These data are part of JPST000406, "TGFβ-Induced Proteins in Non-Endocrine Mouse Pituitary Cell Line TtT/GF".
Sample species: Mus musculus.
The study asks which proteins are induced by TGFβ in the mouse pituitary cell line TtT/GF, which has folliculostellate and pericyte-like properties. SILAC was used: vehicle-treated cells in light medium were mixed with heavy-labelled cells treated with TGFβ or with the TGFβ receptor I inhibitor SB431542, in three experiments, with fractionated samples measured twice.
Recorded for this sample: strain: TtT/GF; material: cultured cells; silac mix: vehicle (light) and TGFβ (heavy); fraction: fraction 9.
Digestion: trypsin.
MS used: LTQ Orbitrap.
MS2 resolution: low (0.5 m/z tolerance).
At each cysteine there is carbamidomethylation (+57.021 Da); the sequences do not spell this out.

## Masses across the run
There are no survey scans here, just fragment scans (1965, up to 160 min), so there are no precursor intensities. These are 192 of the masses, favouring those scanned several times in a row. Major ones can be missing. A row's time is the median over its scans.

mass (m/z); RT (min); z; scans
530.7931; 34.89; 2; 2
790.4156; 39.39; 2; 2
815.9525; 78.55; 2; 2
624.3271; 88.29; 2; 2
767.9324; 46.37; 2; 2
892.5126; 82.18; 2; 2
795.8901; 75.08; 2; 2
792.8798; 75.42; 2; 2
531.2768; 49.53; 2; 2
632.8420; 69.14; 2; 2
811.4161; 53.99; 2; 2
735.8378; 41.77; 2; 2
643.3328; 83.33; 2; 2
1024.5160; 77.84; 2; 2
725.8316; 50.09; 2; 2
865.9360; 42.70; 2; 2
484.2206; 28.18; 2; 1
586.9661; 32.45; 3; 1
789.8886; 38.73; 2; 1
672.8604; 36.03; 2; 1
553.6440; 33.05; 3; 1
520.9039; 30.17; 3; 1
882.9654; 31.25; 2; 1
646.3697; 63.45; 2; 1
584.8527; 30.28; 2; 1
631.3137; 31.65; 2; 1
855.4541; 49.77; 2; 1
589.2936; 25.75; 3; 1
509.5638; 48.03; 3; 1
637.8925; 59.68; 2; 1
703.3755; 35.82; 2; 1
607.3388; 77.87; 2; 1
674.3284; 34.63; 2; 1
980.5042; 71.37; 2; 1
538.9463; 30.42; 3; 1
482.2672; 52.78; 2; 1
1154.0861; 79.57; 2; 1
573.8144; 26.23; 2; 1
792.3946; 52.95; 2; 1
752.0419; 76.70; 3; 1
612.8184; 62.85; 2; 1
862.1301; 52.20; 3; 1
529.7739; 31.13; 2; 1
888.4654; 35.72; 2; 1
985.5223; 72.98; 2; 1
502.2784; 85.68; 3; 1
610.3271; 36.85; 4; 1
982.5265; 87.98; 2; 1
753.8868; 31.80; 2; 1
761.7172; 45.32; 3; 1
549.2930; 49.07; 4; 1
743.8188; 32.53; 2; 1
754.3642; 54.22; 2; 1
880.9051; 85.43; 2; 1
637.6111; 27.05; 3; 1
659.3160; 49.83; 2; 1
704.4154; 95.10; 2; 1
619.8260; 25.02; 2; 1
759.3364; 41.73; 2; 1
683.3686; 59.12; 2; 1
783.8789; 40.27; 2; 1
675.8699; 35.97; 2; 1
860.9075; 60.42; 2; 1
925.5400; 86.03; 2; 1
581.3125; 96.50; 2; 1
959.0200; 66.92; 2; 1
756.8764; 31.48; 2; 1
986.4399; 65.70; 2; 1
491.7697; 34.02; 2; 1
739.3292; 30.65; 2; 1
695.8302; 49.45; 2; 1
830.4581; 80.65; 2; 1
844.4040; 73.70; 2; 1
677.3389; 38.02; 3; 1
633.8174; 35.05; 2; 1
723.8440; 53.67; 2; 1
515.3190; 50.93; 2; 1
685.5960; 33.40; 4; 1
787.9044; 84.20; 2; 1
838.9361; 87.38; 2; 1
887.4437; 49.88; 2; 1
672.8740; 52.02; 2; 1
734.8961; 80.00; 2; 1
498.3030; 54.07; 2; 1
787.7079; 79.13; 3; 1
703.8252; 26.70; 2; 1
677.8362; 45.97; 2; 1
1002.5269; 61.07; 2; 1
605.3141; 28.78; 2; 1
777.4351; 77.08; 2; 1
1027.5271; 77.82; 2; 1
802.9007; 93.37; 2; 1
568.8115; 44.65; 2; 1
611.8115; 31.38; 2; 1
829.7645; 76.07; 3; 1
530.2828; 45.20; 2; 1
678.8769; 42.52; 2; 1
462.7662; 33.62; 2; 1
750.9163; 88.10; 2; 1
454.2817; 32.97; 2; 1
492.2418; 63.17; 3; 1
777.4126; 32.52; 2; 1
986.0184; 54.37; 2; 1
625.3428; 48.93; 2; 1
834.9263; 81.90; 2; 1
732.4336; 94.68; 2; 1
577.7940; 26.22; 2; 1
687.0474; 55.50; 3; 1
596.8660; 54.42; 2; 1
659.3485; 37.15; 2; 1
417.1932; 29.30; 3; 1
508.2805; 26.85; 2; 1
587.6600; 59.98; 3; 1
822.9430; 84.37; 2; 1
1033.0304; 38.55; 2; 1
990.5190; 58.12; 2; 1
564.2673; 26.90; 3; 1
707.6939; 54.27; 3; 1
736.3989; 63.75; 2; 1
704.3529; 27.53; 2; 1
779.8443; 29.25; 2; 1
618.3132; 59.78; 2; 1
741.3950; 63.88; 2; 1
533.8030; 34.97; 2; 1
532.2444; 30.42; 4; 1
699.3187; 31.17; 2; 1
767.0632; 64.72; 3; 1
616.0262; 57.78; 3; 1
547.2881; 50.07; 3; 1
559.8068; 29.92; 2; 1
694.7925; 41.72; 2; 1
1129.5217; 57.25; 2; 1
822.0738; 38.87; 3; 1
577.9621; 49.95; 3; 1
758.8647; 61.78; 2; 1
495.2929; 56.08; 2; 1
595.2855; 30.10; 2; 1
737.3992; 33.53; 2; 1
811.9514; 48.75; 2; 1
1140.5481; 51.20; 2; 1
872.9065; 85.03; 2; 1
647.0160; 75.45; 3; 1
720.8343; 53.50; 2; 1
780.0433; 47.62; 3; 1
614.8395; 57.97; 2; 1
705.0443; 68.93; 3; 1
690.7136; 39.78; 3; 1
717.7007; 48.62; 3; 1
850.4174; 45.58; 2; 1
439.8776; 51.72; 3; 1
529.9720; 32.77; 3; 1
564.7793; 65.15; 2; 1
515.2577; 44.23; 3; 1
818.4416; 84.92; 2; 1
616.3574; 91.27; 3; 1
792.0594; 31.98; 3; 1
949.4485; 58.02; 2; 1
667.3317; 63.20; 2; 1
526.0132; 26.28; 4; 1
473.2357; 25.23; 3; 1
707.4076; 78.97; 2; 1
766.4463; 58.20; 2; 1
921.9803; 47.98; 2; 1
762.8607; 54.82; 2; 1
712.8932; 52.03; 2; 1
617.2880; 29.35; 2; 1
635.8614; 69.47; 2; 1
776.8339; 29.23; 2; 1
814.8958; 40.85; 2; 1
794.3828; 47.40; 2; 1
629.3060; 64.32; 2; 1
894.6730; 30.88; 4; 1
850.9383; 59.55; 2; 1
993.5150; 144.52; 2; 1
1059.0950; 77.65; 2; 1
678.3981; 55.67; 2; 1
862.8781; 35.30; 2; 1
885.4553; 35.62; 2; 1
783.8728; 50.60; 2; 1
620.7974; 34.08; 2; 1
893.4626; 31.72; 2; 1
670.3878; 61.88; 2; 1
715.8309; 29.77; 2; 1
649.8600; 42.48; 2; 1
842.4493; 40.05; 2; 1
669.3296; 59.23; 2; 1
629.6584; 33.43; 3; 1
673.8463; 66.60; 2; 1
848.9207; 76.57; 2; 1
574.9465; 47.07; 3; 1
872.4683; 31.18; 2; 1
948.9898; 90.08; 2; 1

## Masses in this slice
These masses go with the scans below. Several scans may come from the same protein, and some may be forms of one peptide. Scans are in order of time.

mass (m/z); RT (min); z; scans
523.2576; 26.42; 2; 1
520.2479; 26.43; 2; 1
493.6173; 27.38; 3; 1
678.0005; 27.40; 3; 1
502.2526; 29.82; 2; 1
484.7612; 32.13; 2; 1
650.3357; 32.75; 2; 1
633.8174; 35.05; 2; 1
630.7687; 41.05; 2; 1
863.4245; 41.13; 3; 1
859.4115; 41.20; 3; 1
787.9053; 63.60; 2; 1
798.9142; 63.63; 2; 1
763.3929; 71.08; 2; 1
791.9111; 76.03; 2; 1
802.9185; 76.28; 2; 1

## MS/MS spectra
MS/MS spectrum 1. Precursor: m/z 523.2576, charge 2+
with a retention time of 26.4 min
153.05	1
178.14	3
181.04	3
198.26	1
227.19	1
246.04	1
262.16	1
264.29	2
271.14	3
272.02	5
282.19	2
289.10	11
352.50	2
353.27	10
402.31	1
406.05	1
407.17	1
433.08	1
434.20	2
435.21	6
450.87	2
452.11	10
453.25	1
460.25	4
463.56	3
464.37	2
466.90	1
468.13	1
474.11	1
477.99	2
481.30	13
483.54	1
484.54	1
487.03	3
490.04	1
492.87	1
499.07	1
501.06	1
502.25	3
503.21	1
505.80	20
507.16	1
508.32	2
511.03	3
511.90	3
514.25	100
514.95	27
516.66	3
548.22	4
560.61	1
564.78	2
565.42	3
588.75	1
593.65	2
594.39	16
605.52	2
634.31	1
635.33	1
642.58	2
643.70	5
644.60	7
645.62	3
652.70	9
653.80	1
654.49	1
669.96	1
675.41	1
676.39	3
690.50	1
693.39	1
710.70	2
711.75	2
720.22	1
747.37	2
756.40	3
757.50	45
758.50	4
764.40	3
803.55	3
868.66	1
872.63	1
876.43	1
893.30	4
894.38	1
Annotation: 282.19 y2+, 353.27 y3+, 481.30 y4+, 594.39 y5+, 757.50 y6+, 289.10 b2+, 452.11 b3+, 764.40 b6+, 893.30 b7+, 271.14 b2-H2O+, 272.02 b2-NH3+, 435.21 b3-NH3+, 548.22 b4-NH3+, 676.39 b5-NH3+, 514.25 parent-H2O++, 453.25 b3+ M+1, 758.50 y6+ M+1, 894.38 b7+ M+1
Candidates:
1. CQYLQAEK(+6) [very strong]

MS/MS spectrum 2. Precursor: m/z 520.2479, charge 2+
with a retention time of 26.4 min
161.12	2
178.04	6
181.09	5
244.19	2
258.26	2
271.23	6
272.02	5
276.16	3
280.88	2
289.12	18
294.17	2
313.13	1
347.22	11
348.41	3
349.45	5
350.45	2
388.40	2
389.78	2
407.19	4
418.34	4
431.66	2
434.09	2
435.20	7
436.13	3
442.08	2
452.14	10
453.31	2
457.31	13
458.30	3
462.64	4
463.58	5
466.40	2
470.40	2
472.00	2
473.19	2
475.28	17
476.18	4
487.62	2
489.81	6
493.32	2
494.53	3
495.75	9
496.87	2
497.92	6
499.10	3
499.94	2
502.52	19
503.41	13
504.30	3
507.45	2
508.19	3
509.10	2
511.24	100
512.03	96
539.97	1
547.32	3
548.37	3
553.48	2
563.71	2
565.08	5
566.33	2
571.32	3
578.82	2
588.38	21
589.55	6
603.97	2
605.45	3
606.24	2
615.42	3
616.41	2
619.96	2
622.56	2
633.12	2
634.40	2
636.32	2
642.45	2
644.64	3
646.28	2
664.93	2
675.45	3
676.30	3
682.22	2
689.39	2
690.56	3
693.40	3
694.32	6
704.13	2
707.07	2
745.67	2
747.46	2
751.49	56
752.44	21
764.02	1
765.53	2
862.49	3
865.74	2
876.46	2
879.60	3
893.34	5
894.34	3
Relative to scan 1, this peptide measures about 6.02 Da lighter. Shared peaks include that scan's b2+, b3+ and b7+. Moved by the same mass: scan 1's y2+ to 276.16, y3+ to 347.22, y4+ to 475.28, y5+ to 588.38, y6+ to 751.49.
Annotation: 276.16 y2+, 347.22 y3+, 475.28 y4+, 588.38 y5+, 751.49 y6+, 289.12 b2+, 452.14 b3+, 693.40 b5+, 893.34 b7+, 457.31 y4-H2O+, 571.32 y5-NH3+, 862.49 y7-NH3+, 434.09 b3-H2O+, 435.20 b3-NH3+, 547.32 b4-H2O+, 676.30 b5-NH3+, 876.46 b7-NH3+, 511.24 parent-H2O++, 453.31 b3+ M+1, 476.18 y4+ M+1, 589.55 y5+ M+1, 752.44 y6+ M+1, 894.34 b7+ M+1
Candidates:
1. CQYLQAEK [very strong]

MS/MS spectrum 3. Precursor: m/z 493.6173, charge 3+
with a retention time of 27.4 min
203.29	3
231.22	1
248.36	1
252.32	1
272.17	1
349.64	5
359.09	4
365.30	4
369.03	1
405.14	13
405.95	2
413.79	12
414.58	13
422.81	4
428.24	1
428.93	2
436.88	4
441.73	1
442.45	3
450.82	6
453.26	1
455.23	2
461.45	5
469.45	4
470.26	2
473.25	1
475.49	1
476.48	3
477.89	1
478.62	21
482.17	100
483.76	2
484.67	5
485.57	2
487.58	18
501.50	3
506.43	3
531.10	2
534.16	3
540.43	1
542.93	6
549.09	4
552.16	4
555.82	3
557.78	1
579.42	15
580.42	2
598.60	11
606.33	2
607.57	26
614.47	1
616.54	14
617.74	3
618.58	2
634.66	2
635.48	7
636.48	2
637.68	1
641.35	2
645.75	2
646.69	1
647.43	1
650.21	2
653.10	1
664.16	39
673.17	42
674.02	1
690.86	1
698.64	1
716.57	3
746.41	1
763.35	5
Annotation: 365.30 y3+, 579.42 y5+, 716.57 y6+, 422.81 y7++, 487.58 y8++, 616.54 y10++, 673.17 y11++, 506.43 b4+, 635.48 b5+, 763.35 b6+, 450.82 b7++, 501.50 b8++, 413.79 y7-H2O++, 664.16 y11-H2O++, 478.62 y4+ or y8-H2O++, 580.42 y5+ M+1, 636.48 b5+ M+1
Candidates:
1. K(+6)LEEEQHTLLAR(+6) [very strong]

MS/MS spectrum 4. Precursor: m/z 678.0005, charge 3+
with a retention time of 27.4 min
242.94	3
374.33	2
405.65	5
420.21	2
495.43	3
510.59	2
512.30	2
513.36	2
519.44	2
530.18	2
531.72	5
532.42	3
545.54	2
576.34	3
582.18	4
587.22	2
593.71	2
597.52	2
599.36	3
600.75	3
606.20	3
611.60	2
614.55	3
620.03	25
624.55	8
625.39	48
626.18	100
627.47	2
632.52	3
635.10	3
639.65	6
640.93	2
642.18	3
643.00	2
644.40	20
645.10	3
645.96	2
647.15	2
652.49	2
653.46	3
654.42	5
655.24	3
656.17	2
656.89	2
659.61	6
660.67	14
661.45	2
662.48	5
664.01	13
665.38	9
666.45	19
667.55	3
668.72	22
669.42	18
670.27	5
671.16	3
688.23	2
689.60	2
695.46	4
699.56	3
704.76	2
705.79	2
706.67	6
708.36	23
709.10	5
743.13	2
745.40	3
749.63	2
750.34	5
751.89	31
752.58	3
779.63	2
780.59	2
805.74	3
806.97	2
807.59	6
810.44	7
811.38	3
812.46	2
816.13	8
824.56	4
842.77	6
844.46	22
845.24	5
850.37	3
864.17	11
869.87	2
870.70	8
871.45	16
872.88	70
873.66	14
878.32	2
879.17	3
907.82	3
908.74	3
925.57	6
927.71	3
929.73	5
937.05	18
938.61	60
Annotation: 495.43 y4+, 695.46 y6+, 925.57 y8+, 644.40 y11++, 708.36 y13++, 751.89 y14++, 816.13 y15++, 844.46 y16++, 872.88 y17++, 938.61 y18++, 626.18 y18+++, 745.40 b9+, 669.42 b14++, 664.01 y12-H2O++, 864.17 y17-H2O++, 660.67 b14-H2O++ or b14-NH3++
Candidates:
1. GVMGGQSAGPQHTEAETIQK(+6) [very strong]

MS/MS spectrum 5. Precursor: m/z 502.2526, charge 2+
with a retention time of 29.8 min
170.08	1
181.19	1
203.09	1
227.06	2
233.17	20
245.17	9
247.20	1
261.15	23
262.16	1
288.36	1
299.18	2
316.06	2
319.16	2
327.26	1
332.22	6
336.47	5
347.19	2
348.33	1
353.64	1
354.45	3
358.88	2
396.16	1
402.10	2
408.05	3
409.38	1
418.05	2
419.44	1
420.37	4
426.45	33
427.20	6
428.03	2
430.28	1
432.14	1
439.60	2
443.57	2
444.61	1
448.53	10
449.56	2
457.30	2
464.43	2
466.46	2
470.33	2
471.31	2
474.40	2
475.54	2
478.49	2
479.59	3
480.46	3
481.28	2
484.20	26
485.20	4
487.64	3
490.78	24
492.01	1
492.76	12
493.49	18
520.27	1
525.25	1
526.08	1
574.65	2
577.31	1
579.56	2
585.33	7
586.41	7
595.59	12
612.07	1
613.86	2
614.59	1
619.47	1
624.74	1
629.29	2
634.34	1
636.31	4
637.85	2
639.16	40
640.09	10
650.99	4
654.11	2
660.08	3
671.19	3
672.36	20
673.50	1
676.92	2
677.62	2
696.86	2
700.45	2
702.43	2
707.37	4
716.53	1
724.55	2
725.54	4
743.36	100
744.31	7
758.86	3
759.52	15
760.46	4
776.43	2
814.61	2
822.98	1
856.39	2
Annotation: 427.20 y3+, 484.20 y4+, 585.33 y5+, 672.36 y6+, 743.36 y7+, 856.39 y8+, 261.15 b2+, 332.22 b3+, 233.17 a2+, 493.49 parent-H2O++, 428.03 y3+ M+1, 485.20 y4+ M+1, 673.50 y6+ M+1, 744.31 y7+ M+1
Candidates:
1. FIASTGMDR(+6) [very strong]

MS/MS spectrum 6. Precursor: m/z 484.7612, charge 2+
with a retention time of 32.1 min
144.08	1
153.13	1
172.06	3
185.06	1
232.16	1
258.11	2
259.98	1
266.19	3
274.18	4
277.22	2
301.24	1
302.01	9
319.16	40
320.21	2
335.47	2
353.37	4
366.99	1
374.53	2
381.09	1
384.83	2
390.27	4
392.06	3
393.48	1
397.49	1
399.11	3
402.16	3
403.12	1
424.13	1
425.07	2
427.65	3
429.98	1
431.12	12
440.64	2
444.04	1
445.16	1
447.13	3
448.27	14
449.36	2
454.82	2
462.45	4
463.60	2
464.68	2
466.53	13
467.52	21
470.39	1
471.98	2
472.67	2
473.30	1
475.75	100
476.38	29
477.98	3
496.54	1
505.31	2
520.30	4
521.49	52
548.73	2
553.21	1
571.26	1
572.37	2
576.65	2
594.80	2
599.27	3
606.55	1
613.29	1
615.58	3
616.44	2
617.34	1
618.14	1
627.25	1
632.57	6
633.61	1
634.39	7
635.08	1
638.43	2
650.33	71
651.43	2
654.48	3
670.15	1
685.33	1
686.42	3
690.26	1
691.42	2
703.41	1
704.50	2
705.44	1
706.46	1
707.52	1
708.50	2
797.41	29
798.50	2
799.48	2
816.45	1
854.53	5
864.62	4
Annotation: 266.19 y2+, 353.37 y3+, 521.49 y5+, 650.33 y6+, 797.41 y7+, 854.53 y8+, 172.06 b2+, 319.16 b3+, 448.27 b4+, 302.01 b3-NH3+, 431.12 b4-NH3+, 599.27 b6-NH3+, 686.42 b7-NH3+, 475.75 parent-H2O++, 449.36 b4+ M+1, 651.43 y6+ M+1
Candidates:
1. NGFEPASLK(+6) [very strong]

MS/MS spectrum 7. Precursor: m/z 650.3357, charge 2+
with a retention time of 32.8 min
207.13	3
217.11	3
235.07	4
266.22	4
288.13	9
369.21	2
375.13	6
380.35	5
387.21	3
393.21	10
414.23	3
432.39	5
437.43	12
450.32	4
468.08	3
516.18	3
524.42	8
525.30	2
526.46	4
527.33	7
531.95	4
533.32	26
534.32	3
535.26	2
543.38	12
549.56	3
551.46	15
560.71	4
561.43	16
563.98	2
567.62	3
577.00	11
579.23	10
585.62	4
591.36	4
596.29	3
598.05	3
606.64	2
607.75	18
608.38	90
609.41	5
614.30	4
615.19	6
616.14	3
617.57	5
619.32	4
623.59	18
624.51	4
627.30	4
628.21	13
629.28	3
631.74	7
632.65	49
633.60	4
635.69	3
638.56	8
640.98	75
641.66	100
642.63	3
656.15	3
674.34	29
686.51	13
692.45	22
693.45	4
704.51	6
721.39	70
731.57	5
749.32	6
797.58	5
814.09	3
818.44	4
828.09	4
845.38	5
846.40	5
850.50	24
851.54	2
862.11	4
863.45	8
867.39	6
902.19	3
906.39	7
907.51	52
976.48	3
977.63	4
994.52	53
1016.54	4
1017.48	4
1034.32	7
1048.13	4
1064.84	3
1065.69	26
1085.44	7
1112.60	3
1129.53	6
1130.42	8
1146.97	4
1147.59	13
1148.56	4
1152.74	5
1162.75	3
Annotation: 266.22 y2+, 380.35 y3+, 437.43 y4+, 551.46 y5+, 608.38 y6+, 721.39 y7+, 850.50 y8+, 907.51 y9+, 994.52 y10+, 1065.69 y11+, 577.00 y12++, 235.07 b2+, 393.21 b4+, 450.32 b5+, 579.23 b6+, 692.45 b7+, 749.32 b8+, 863.45 b9+, 1147.59 b12+, 591.36 y6-NH3+, 217.11 b2-H2O+, 288.13 b3-H2O+, 375.13 b4-H2O+, 674.34 b7-H2O+, 845.38 b9-H2O+, 846.40 b9-NH3+, 1016.54 b11-H2O+, 1017.48 b11-NH3+, 1129.53 b12-H2O+, 207.13 a2+, 533.32 y5-H2O+ or y11++, 641.66 parent-H2O++, 609.41 y6+ M+1, 693.45 b7+ M+1, 851.54 y8+ M+1, 1148.56 b12+ M+1
Candidates:
1. FSASGELGNGNIK(+6) [very strong]

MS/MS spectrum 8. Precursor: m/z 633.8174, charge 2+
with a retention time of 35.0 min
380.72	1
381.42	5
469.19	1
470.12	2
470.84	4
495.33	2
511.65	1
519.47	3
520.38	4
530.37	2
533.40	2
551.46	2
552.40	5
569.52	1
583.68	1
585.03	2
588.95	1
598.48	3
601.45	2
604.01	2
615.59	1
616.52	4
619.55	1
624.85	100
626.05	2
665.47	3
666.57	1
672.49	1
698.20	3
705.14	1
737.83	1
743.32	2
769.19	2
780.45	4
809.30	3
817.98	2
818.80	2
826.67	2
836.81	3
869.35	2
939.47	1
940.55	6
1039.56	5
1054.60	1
Annotation: 381.42 y3+, 495.33 y4+, 552.40 y5+, 665.47 y6+, 780.45 y7+, 940.55 y8+, 470.84 y8++, 1039.56 y9+, 520.38 y9++, 624.85 parent-H2O++, 666.57 y6+ M+1
Candidates:
1. QVVCDLGNPMK(+6) [very strong]

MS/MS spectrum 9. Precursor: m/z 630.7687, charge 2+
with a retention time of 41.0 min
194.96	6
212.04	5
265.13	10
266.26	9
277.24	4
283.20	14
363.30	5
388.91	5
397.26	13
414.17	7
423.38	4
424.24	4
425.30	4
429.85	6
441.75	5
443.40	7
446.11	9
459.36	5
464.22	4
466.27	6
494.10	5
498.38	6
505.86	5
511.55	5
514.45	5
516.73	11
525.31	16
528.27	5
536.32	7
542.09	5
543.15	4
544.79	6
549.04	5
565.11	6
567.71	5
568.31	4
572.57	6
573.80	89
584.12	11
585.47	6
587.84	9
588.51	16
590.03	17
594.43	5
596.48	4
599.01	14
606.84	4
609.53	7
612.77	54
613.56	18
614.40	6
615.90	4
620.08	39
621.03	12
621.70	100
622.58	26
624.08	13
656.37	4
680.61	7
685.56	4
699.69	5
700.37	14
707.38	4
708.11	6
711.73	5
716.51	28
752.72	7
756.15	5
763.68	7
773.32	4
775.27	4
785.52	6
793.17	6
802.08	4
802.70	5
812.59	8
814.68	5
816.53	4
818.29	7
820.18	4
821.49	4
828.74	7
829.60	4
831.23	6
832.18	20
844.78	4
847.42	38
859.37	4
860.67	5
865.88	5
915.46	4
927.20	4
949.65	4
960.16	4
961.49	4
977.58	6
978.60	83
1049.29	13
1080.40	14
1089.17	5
Annotation: 459.36 y3+, 588.51 y4+, 716.51 y5+, 847.42 y6+, 978.60 y7+, 1049.29 y8+, 525.31 y8++, 573.80 y9++, 212.04 b2+, 283.20 b3+, 414.17 b4+, 1080.40 b9+, 265.13 b3-H2O+, 397.26 b4-NH3+, 528.27 b5-NH3+, 656.37 b6-NH3+, 621.70 parent-H2O++
Candidates:
1. NPAMMQEM(ox)MR(+6) [weak]
2. NPAMMQEMM(ox)R(+6) [weak]

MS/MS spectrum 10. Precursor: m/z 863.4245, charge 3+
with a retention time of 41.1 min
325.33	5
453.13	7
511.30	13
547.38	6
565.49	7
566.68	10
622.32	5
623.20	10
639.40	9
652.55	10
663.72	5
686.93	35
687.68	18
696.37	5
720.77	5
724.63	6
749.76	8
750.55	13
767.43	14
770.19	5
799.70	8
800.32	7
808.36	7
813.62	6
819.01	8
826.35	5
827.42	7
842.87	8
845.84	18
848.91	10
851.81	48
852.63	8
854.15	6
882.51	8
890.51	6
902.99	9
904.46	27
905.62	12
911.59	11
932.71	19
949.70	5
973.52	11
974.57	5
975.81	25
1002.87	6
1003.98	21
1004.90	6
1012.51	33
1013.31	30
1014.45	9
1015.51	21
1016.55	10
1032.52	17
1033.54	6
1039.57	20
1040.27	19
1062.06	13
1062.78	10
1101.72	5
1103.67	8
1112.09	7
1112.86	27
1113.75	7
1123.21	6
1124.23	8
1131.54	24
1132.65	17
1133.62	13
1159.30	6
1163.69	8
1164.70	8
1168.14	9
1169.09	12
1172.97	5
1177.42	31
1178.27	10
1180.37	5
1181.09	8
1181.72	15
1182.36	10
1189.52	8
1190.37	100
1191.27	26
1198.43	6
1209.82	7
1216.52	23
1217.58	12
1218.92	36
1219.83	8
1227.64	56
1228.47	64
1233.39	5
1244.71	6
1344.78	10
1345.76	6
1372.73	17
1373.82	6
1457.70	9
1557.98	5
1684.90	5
Annotation: 325.33 y3+, 511.30 y4+, 639.40 y5+, 767.43 y6+, 904.46 y7+, 1032.52 y8+, 1131.54 y9+, 1244.71 y10+, 1372.73 y12+, 686.93 y12++, 932.71 y16++, 1012.51 y17++, 1062.06 y18++, 1112.86 y19++, 1177.42 y20++, 1227.64 y21++, 565.49 b5+, 826.35 b7+, 973.52 b8+, 1216.52 b10+, 1344.78 b12+, 1457.70 b13+, 1684.90 b15+, 842.87 b15++, 911.59 b16++, 975.81 b17++, 1039.57 b18++, 1190.37 b20++, 1218.92 b21++, 1015.51 y8-NH3+, 1103.67 y19-H2O++, 1168.14 y20-H2O++, 547.38 b5-H2O+, 1181.09 b20-H2O++, 905.62 y7+ M+1, 974.57 b8+ M+1, 1016.55 y8-NH3+ M+1, 1033.54 y8+ M+1, 1217.58 b10+ M+1, 1345.76 b12+ M+1, 1373.82 y12+ M+1
Candidates:
1. K(+6)TETVCTFQDGALVQHQQWDGK(+6) [very strong]

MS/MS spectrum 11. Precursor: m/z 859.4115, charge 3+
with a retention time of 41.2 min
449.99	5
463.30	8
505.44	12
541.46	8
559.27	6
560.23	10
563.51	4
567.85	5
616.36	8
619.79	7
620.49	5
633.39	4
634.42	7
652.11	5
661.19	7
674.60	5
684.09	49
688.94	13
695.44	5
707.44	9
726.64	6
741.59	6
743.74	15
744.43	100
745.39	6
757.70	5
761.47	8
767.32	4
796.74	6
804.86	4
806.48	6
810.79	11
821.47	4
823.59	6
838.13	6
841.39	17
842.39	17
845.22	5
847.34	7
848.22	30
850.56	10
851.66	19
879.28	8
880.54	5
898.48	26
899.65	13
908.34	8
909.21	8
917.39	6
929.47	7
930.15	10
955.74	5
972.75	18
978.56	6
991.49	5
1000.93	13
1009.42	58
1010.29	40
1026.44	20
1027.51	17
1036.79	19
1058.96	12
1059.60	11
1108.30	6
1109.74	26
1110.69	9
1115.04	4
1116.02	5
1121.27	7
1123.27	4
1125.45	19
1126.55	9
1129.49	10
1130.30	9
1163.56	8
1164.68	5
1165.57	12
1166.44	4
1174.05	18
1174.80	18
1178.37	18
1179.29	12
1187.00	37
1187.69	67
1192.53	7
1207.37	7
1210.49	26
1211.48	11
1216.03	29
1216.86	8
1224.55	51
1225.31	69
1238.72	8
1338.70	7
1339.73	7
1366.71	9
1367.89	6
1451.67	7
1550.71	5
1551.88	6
Annotation: 505.44 y4+, 633.39 y5+, 761.47 y6+, 898.48 y7+, 1026.44 y8+, 1125.45 y9+, 1238.72 y10+, 1366.71 y12+, 684.09 y12++, 741.59 y13++, 879.28 y15++, 929.47 y16++, 1009.42 y17++, 1058.96 y18++, 1109.74 y19++, 1174.05 y20++, 1224.55 y21++, 559.27 b5+, 1210.49 b10+, 634.42 b11++, 1338.70 b12+, 1451.67 b13+, 1550.71 b14+, 972.75 b17++, 1036.79 b18++, 1129.49 b19++, 1187.00 b20++, 1192.53 b10-H2O+, 810.79 b21+++ or y21-H2O+++, 899.65 y7+ M+1, 1126.55 y9+ M+1, 1211.48 b10+ M+1, 1339.73 b12+ M+1, 1367.89 y12+ M+1, 1551.88 b14+ M+1
Candidates:
1. KTETVCTFQDGALVQHQQWDGK [very strong]

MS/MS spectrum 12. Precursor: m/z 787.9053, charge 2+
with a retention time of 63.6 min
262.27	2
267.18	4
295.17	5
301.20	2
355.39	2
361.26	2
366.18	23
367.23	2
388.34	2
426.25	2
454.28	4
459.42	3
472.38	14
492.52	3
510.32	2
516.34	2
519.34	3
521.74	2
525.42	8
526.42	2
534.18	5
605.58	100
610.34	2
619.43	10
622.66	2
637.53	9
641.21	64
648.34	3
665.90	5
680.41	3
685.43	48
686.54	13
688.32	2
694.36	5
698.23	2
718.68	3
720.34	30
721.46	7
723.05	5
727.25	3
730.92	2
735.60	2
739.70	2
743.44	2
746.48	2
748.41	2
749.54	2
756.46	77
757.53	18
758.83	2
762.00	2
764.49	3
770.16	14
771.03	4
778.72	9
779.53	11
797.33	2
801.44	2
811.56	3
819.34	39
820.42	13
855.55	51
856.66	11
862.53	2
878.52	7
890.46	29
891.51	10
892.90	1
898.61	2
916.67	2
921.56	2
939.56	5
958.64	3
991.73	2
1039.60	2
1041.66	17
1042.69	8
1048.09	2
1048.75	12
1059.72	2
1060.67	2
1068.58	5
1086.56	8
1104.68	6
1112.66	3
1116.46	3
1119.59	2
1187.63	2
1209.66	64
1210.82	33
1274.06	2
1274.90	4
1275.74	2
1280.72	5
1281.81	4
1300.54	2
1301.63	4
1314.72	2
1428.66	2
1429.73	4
Annotation: 459.42 y4+, 685.43 y6+, 756.46 y7+, 855.55 y8+, 1041.66 y9+, 1112.66 y10+, 1209.66 y11+, 605.58 y11++, 1280.72 y12+, 641.21 y12++, 295.17 b2+, 366.18 b3+, 534.18 b5+, 720.34 b6+, 819.34 b7+, 890.46 b8+, 1116.46 b10+, 1187.63 b11+, 1428.66 b13+, 801.44 b7-H2O+, 267.18 a2+, 778.72 parent-H2O++, 367.23 b3+ M+1, 686.54 y6+ M+1, 721.46 b6+ M+1, 757.53 y7+ M+1, 820.42 b7+ M+1, 856.66 y8+ M+1, 891.51 b8+ M+1, 1042.69 y9+ M+1, 1210.82 y11+ M+1, 1281.81 y12+ M+1
Candidates:
1. MYAPAWVAPEALQK [very strong]

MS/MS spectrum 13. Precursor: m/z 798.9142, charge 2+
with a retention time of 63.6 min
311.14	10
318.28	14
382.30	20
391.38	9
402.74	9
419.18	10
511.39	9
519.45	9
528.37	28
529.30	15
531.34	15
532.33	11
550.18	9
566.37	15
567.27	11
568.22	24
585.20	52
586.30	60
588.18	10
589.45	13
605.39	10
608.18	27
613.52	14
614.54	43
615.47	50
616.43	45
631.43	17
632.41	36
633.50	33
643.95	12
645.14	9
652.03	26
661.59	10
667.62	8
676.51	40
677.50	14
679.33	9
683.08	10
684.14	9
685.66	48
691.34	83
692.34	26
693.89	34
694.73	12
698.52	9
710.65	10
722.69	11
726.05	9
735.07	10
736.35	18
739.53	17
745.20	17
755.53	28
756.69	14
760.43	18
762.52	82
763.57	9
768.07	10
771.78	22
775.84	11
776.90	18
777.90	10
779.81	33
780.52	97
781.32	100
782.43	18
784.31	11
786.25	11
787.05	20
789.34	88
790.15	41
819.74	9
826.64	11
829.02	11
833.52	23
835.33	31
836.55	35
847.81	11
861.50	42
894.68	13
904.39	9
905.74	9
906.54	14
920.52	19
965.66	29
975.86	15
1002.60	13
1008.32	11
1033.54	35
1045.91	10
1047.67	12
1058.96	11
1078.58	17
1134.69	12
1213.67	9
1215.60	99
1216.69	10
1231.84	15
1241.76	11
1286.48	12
Annotation: 691.34 y6+, 762.52 y7+, 861.50 y8+, 1047.67 y9+, 1215.60 y11+, 643.95 y12++, 311.14 b2+, 550.18 b5+, 736.35 b6+, 835.33 b7+, 692.34 y6+ M+1, 763.57 y7+ M+1, 1216.69 y11+ M+1
Candidates:
1. M(ox)YAPAWVAPEALQK(+6) [weak]

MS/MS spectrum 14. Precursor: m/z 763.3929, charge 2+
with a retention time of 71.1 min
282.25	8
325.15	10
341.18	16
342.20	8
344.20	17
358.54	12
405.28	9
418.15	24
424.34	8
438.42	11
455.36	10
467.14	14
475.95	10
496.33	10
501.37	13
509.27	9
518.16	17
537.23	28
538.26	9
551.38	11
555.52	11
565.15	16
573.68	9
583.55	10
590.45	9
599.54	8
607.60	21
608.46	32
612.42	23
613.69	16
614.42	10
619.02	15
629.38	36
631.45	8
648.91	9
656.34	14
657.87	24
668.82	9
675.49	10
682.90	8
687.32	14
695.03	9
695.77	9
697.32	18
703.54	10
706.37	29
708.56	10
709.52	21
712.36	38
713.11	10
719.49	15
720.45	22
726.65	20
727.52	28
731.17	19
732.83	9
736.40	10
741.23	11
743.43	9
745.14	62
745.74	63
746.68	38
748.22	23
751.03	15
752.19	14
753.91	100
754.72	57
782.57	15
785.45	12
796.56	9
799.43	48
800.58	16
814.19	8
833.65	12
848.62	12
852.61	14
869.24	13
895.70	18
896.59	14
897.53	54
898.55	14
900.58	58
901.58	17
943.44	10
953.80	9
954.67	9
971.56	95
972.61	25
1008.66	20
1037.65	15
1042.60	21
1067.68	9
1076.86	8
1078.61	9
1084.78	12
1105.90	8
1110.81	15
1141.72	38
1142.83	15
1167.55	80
Annotation: 614.42 y6+, 727.52 y7+, 897.53 y9+, 1167.55 y12+, 629.38 b6+, 799.43 b8+, 341.18 b3-H2O+, 753.91 parent-H2O++, 800.58 b8+ M+1, 898.55 y9+ M+1
Candidates:
1. NPFGNVGLLM(ox)GEAGK(+6) [very strong]

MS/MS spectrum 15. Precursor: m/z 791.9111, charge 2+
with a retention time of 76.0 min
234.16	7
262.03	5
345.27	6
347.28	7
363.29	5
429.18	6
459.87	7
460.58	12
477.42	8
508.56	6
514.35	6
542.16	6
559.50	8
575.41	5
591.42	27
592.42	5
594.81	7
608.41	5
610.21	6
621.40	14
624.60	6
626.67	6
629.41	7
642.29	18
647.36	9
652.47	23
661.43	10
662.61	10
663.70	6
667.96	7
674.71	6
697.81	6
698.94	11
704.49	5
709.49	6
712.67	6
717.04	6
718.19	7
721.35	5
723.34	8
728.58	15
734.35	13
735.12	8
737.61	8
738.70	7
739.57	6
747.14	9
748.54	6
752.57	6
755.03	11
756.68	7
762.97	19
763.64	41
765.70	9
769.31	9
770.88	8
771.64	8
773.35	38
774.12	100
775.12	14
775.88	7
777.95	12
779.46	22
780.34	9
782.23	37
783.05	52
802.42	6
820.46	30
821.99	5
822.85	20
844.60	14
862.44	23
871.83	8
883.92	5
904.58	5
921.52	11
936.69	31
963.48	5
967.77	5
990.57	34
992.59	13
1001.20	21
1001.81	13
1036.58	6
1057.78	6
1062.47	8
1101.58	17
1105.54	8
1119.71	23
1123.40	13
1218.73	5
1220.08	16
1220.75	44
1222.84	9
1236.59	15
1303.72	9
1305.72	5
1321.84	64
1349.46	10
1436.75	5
Annotation: 347.28 y3+, 460.58 y4+, 591.42 y5+, 763.64 y7+, 862.44 y8+, 990.57 y9+, 1119.71 y10+, 1220.75 y11+, 1321.84 y12+, 661.43 y12++, 262.03 b2+, 363.29 b3+, 721.35 b6+, 820.46 b7+, 921.52 b8+, 992.59 b9+, 1123.40 b10+, 1236.59 b11+, 1436.75 b13+, 844.60 y8-H2O+, 1101.58 y10-H2O+, 1303.72 y12-H2O+, 345.27 b3-H2O+, 575.41 b5-H2O+, 704.49 b6-NH3+, 802.42 b7-H2O+, 904.58 b8-NH3+, 1105.54 b10-H2O+, 1218.73 b11-H2O+, 783.05 parent-H2O++, 592.42 y5+ M+1
Candidates:
1. NFTTEQVTAMLLSK [very strong]

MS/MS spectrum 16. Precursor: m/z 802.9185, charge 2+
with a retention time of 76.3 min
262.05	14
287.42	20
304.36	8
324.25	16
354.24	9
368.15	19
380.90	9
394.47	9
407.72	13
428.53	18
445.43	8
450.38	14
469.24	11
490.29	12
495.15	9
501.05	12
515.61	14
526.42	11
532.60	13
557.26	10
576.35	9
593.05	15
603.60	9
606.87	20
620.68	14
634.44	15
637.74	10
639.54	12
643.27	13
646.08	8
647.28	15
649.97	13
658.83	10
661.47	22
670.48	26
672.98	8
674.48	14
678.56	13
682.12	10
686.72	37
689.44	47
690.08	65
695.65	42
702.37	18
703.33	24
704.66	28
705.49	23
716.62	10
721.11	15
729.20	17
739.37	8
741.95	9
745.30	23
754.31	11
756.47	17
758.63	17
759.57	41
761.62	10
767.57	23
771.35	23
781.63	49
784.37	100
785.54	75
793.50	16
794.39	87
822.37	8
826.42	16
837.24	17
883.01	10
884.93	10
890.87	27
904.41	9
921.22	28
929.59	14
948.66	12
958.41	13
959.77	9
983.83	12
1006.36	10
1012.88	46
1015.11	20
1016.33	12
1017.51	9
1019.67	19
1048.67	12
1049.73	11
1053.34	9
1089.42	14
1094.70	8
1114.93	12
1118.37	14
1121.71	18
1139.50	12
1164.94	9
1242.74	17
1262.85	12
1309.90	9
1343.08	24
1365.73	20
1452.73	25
Against scan 15, this peptide measures about 22.01 Da heavier. The peaks in common include scan 15's b2+. Moved by the same mass: that scan's y7+ to 785.54, y9+ to 1012.88, y11+ to 1242.74.
Annotation: 785.54 y7+, 1012.88 y9+, 1242.74 y11+, 262.05 b2+, 1139.50 b10+, 1365.73 b12+, 1452.73 b13+, 576.35 b5-NH3+, 703.33 b6-H2O+, 904.41 b8-NH3+, 794.39 parent-H2O++
Candidates:
1. NFTTEQVTAM(ox)LLSK(+6) [very strong]

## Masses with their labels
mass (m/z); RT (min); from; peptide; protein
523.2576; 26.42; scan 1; CQYLQAEK(+6); Myh9
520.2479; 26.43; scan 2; CQYLQAEK; Myh9
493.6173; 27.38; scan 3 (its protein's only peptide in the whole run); K(+6)LEEEQHTLLAR(+6); Ikbip (rests on one peptide)
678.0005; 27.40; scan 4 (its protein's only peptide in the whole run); GVMGGQSAGPQHTEAETIQK(+6); Uso1 (rests on one peptide)
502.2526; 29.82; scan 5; FIASTGMDR(+6); Prpf19
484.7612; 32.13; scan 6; NGFEPASLK(+6); Myh9
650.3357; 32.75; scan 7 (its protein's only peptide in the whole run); FSASGELGNGNIK(+6); Pcna (rests on one peptide)
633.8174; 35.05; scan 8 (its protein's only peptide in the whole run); QVVCDLGNPMK(+6); Itgav (rests on one peptide)
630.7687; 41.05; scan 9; NPAMMQEM(ox)MR(+6) (site uncertain); Ubqln2 (or a close relative)
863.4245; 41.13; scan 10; K(+6)TETVCTFQDGALVQHQQWDGK(+6); Fabp5
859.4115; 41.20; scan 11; KTETVCTFQDGALVQHQQWDGK; Fabp5
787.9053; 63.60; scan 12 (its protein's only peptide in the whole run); MYAPAWVAPEALQK; Ilk (rests on one peptide)
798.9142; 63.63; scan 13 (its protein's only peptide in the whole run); M(ox)YAPAWVAPEALQK(+6) (uncertain); Ilk, if the peptide is right (rests on one peptide)
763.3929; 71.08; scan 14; NPFGNVGLLM(ox)GEAGK(+6); Acadvl
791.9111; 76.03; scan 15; NFTTEQVTAMLLSK; Hspa4
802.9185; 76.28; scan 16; NFTTEQVTAM(ox)LLSK(+6); Hspa4

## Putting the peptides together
- Scans 1, 2 and 6: 2 peptides of Myosin-9 (Myh9, Q8VDD5). These scans cover residues 39-47 and 931-938 of its 1960 residues.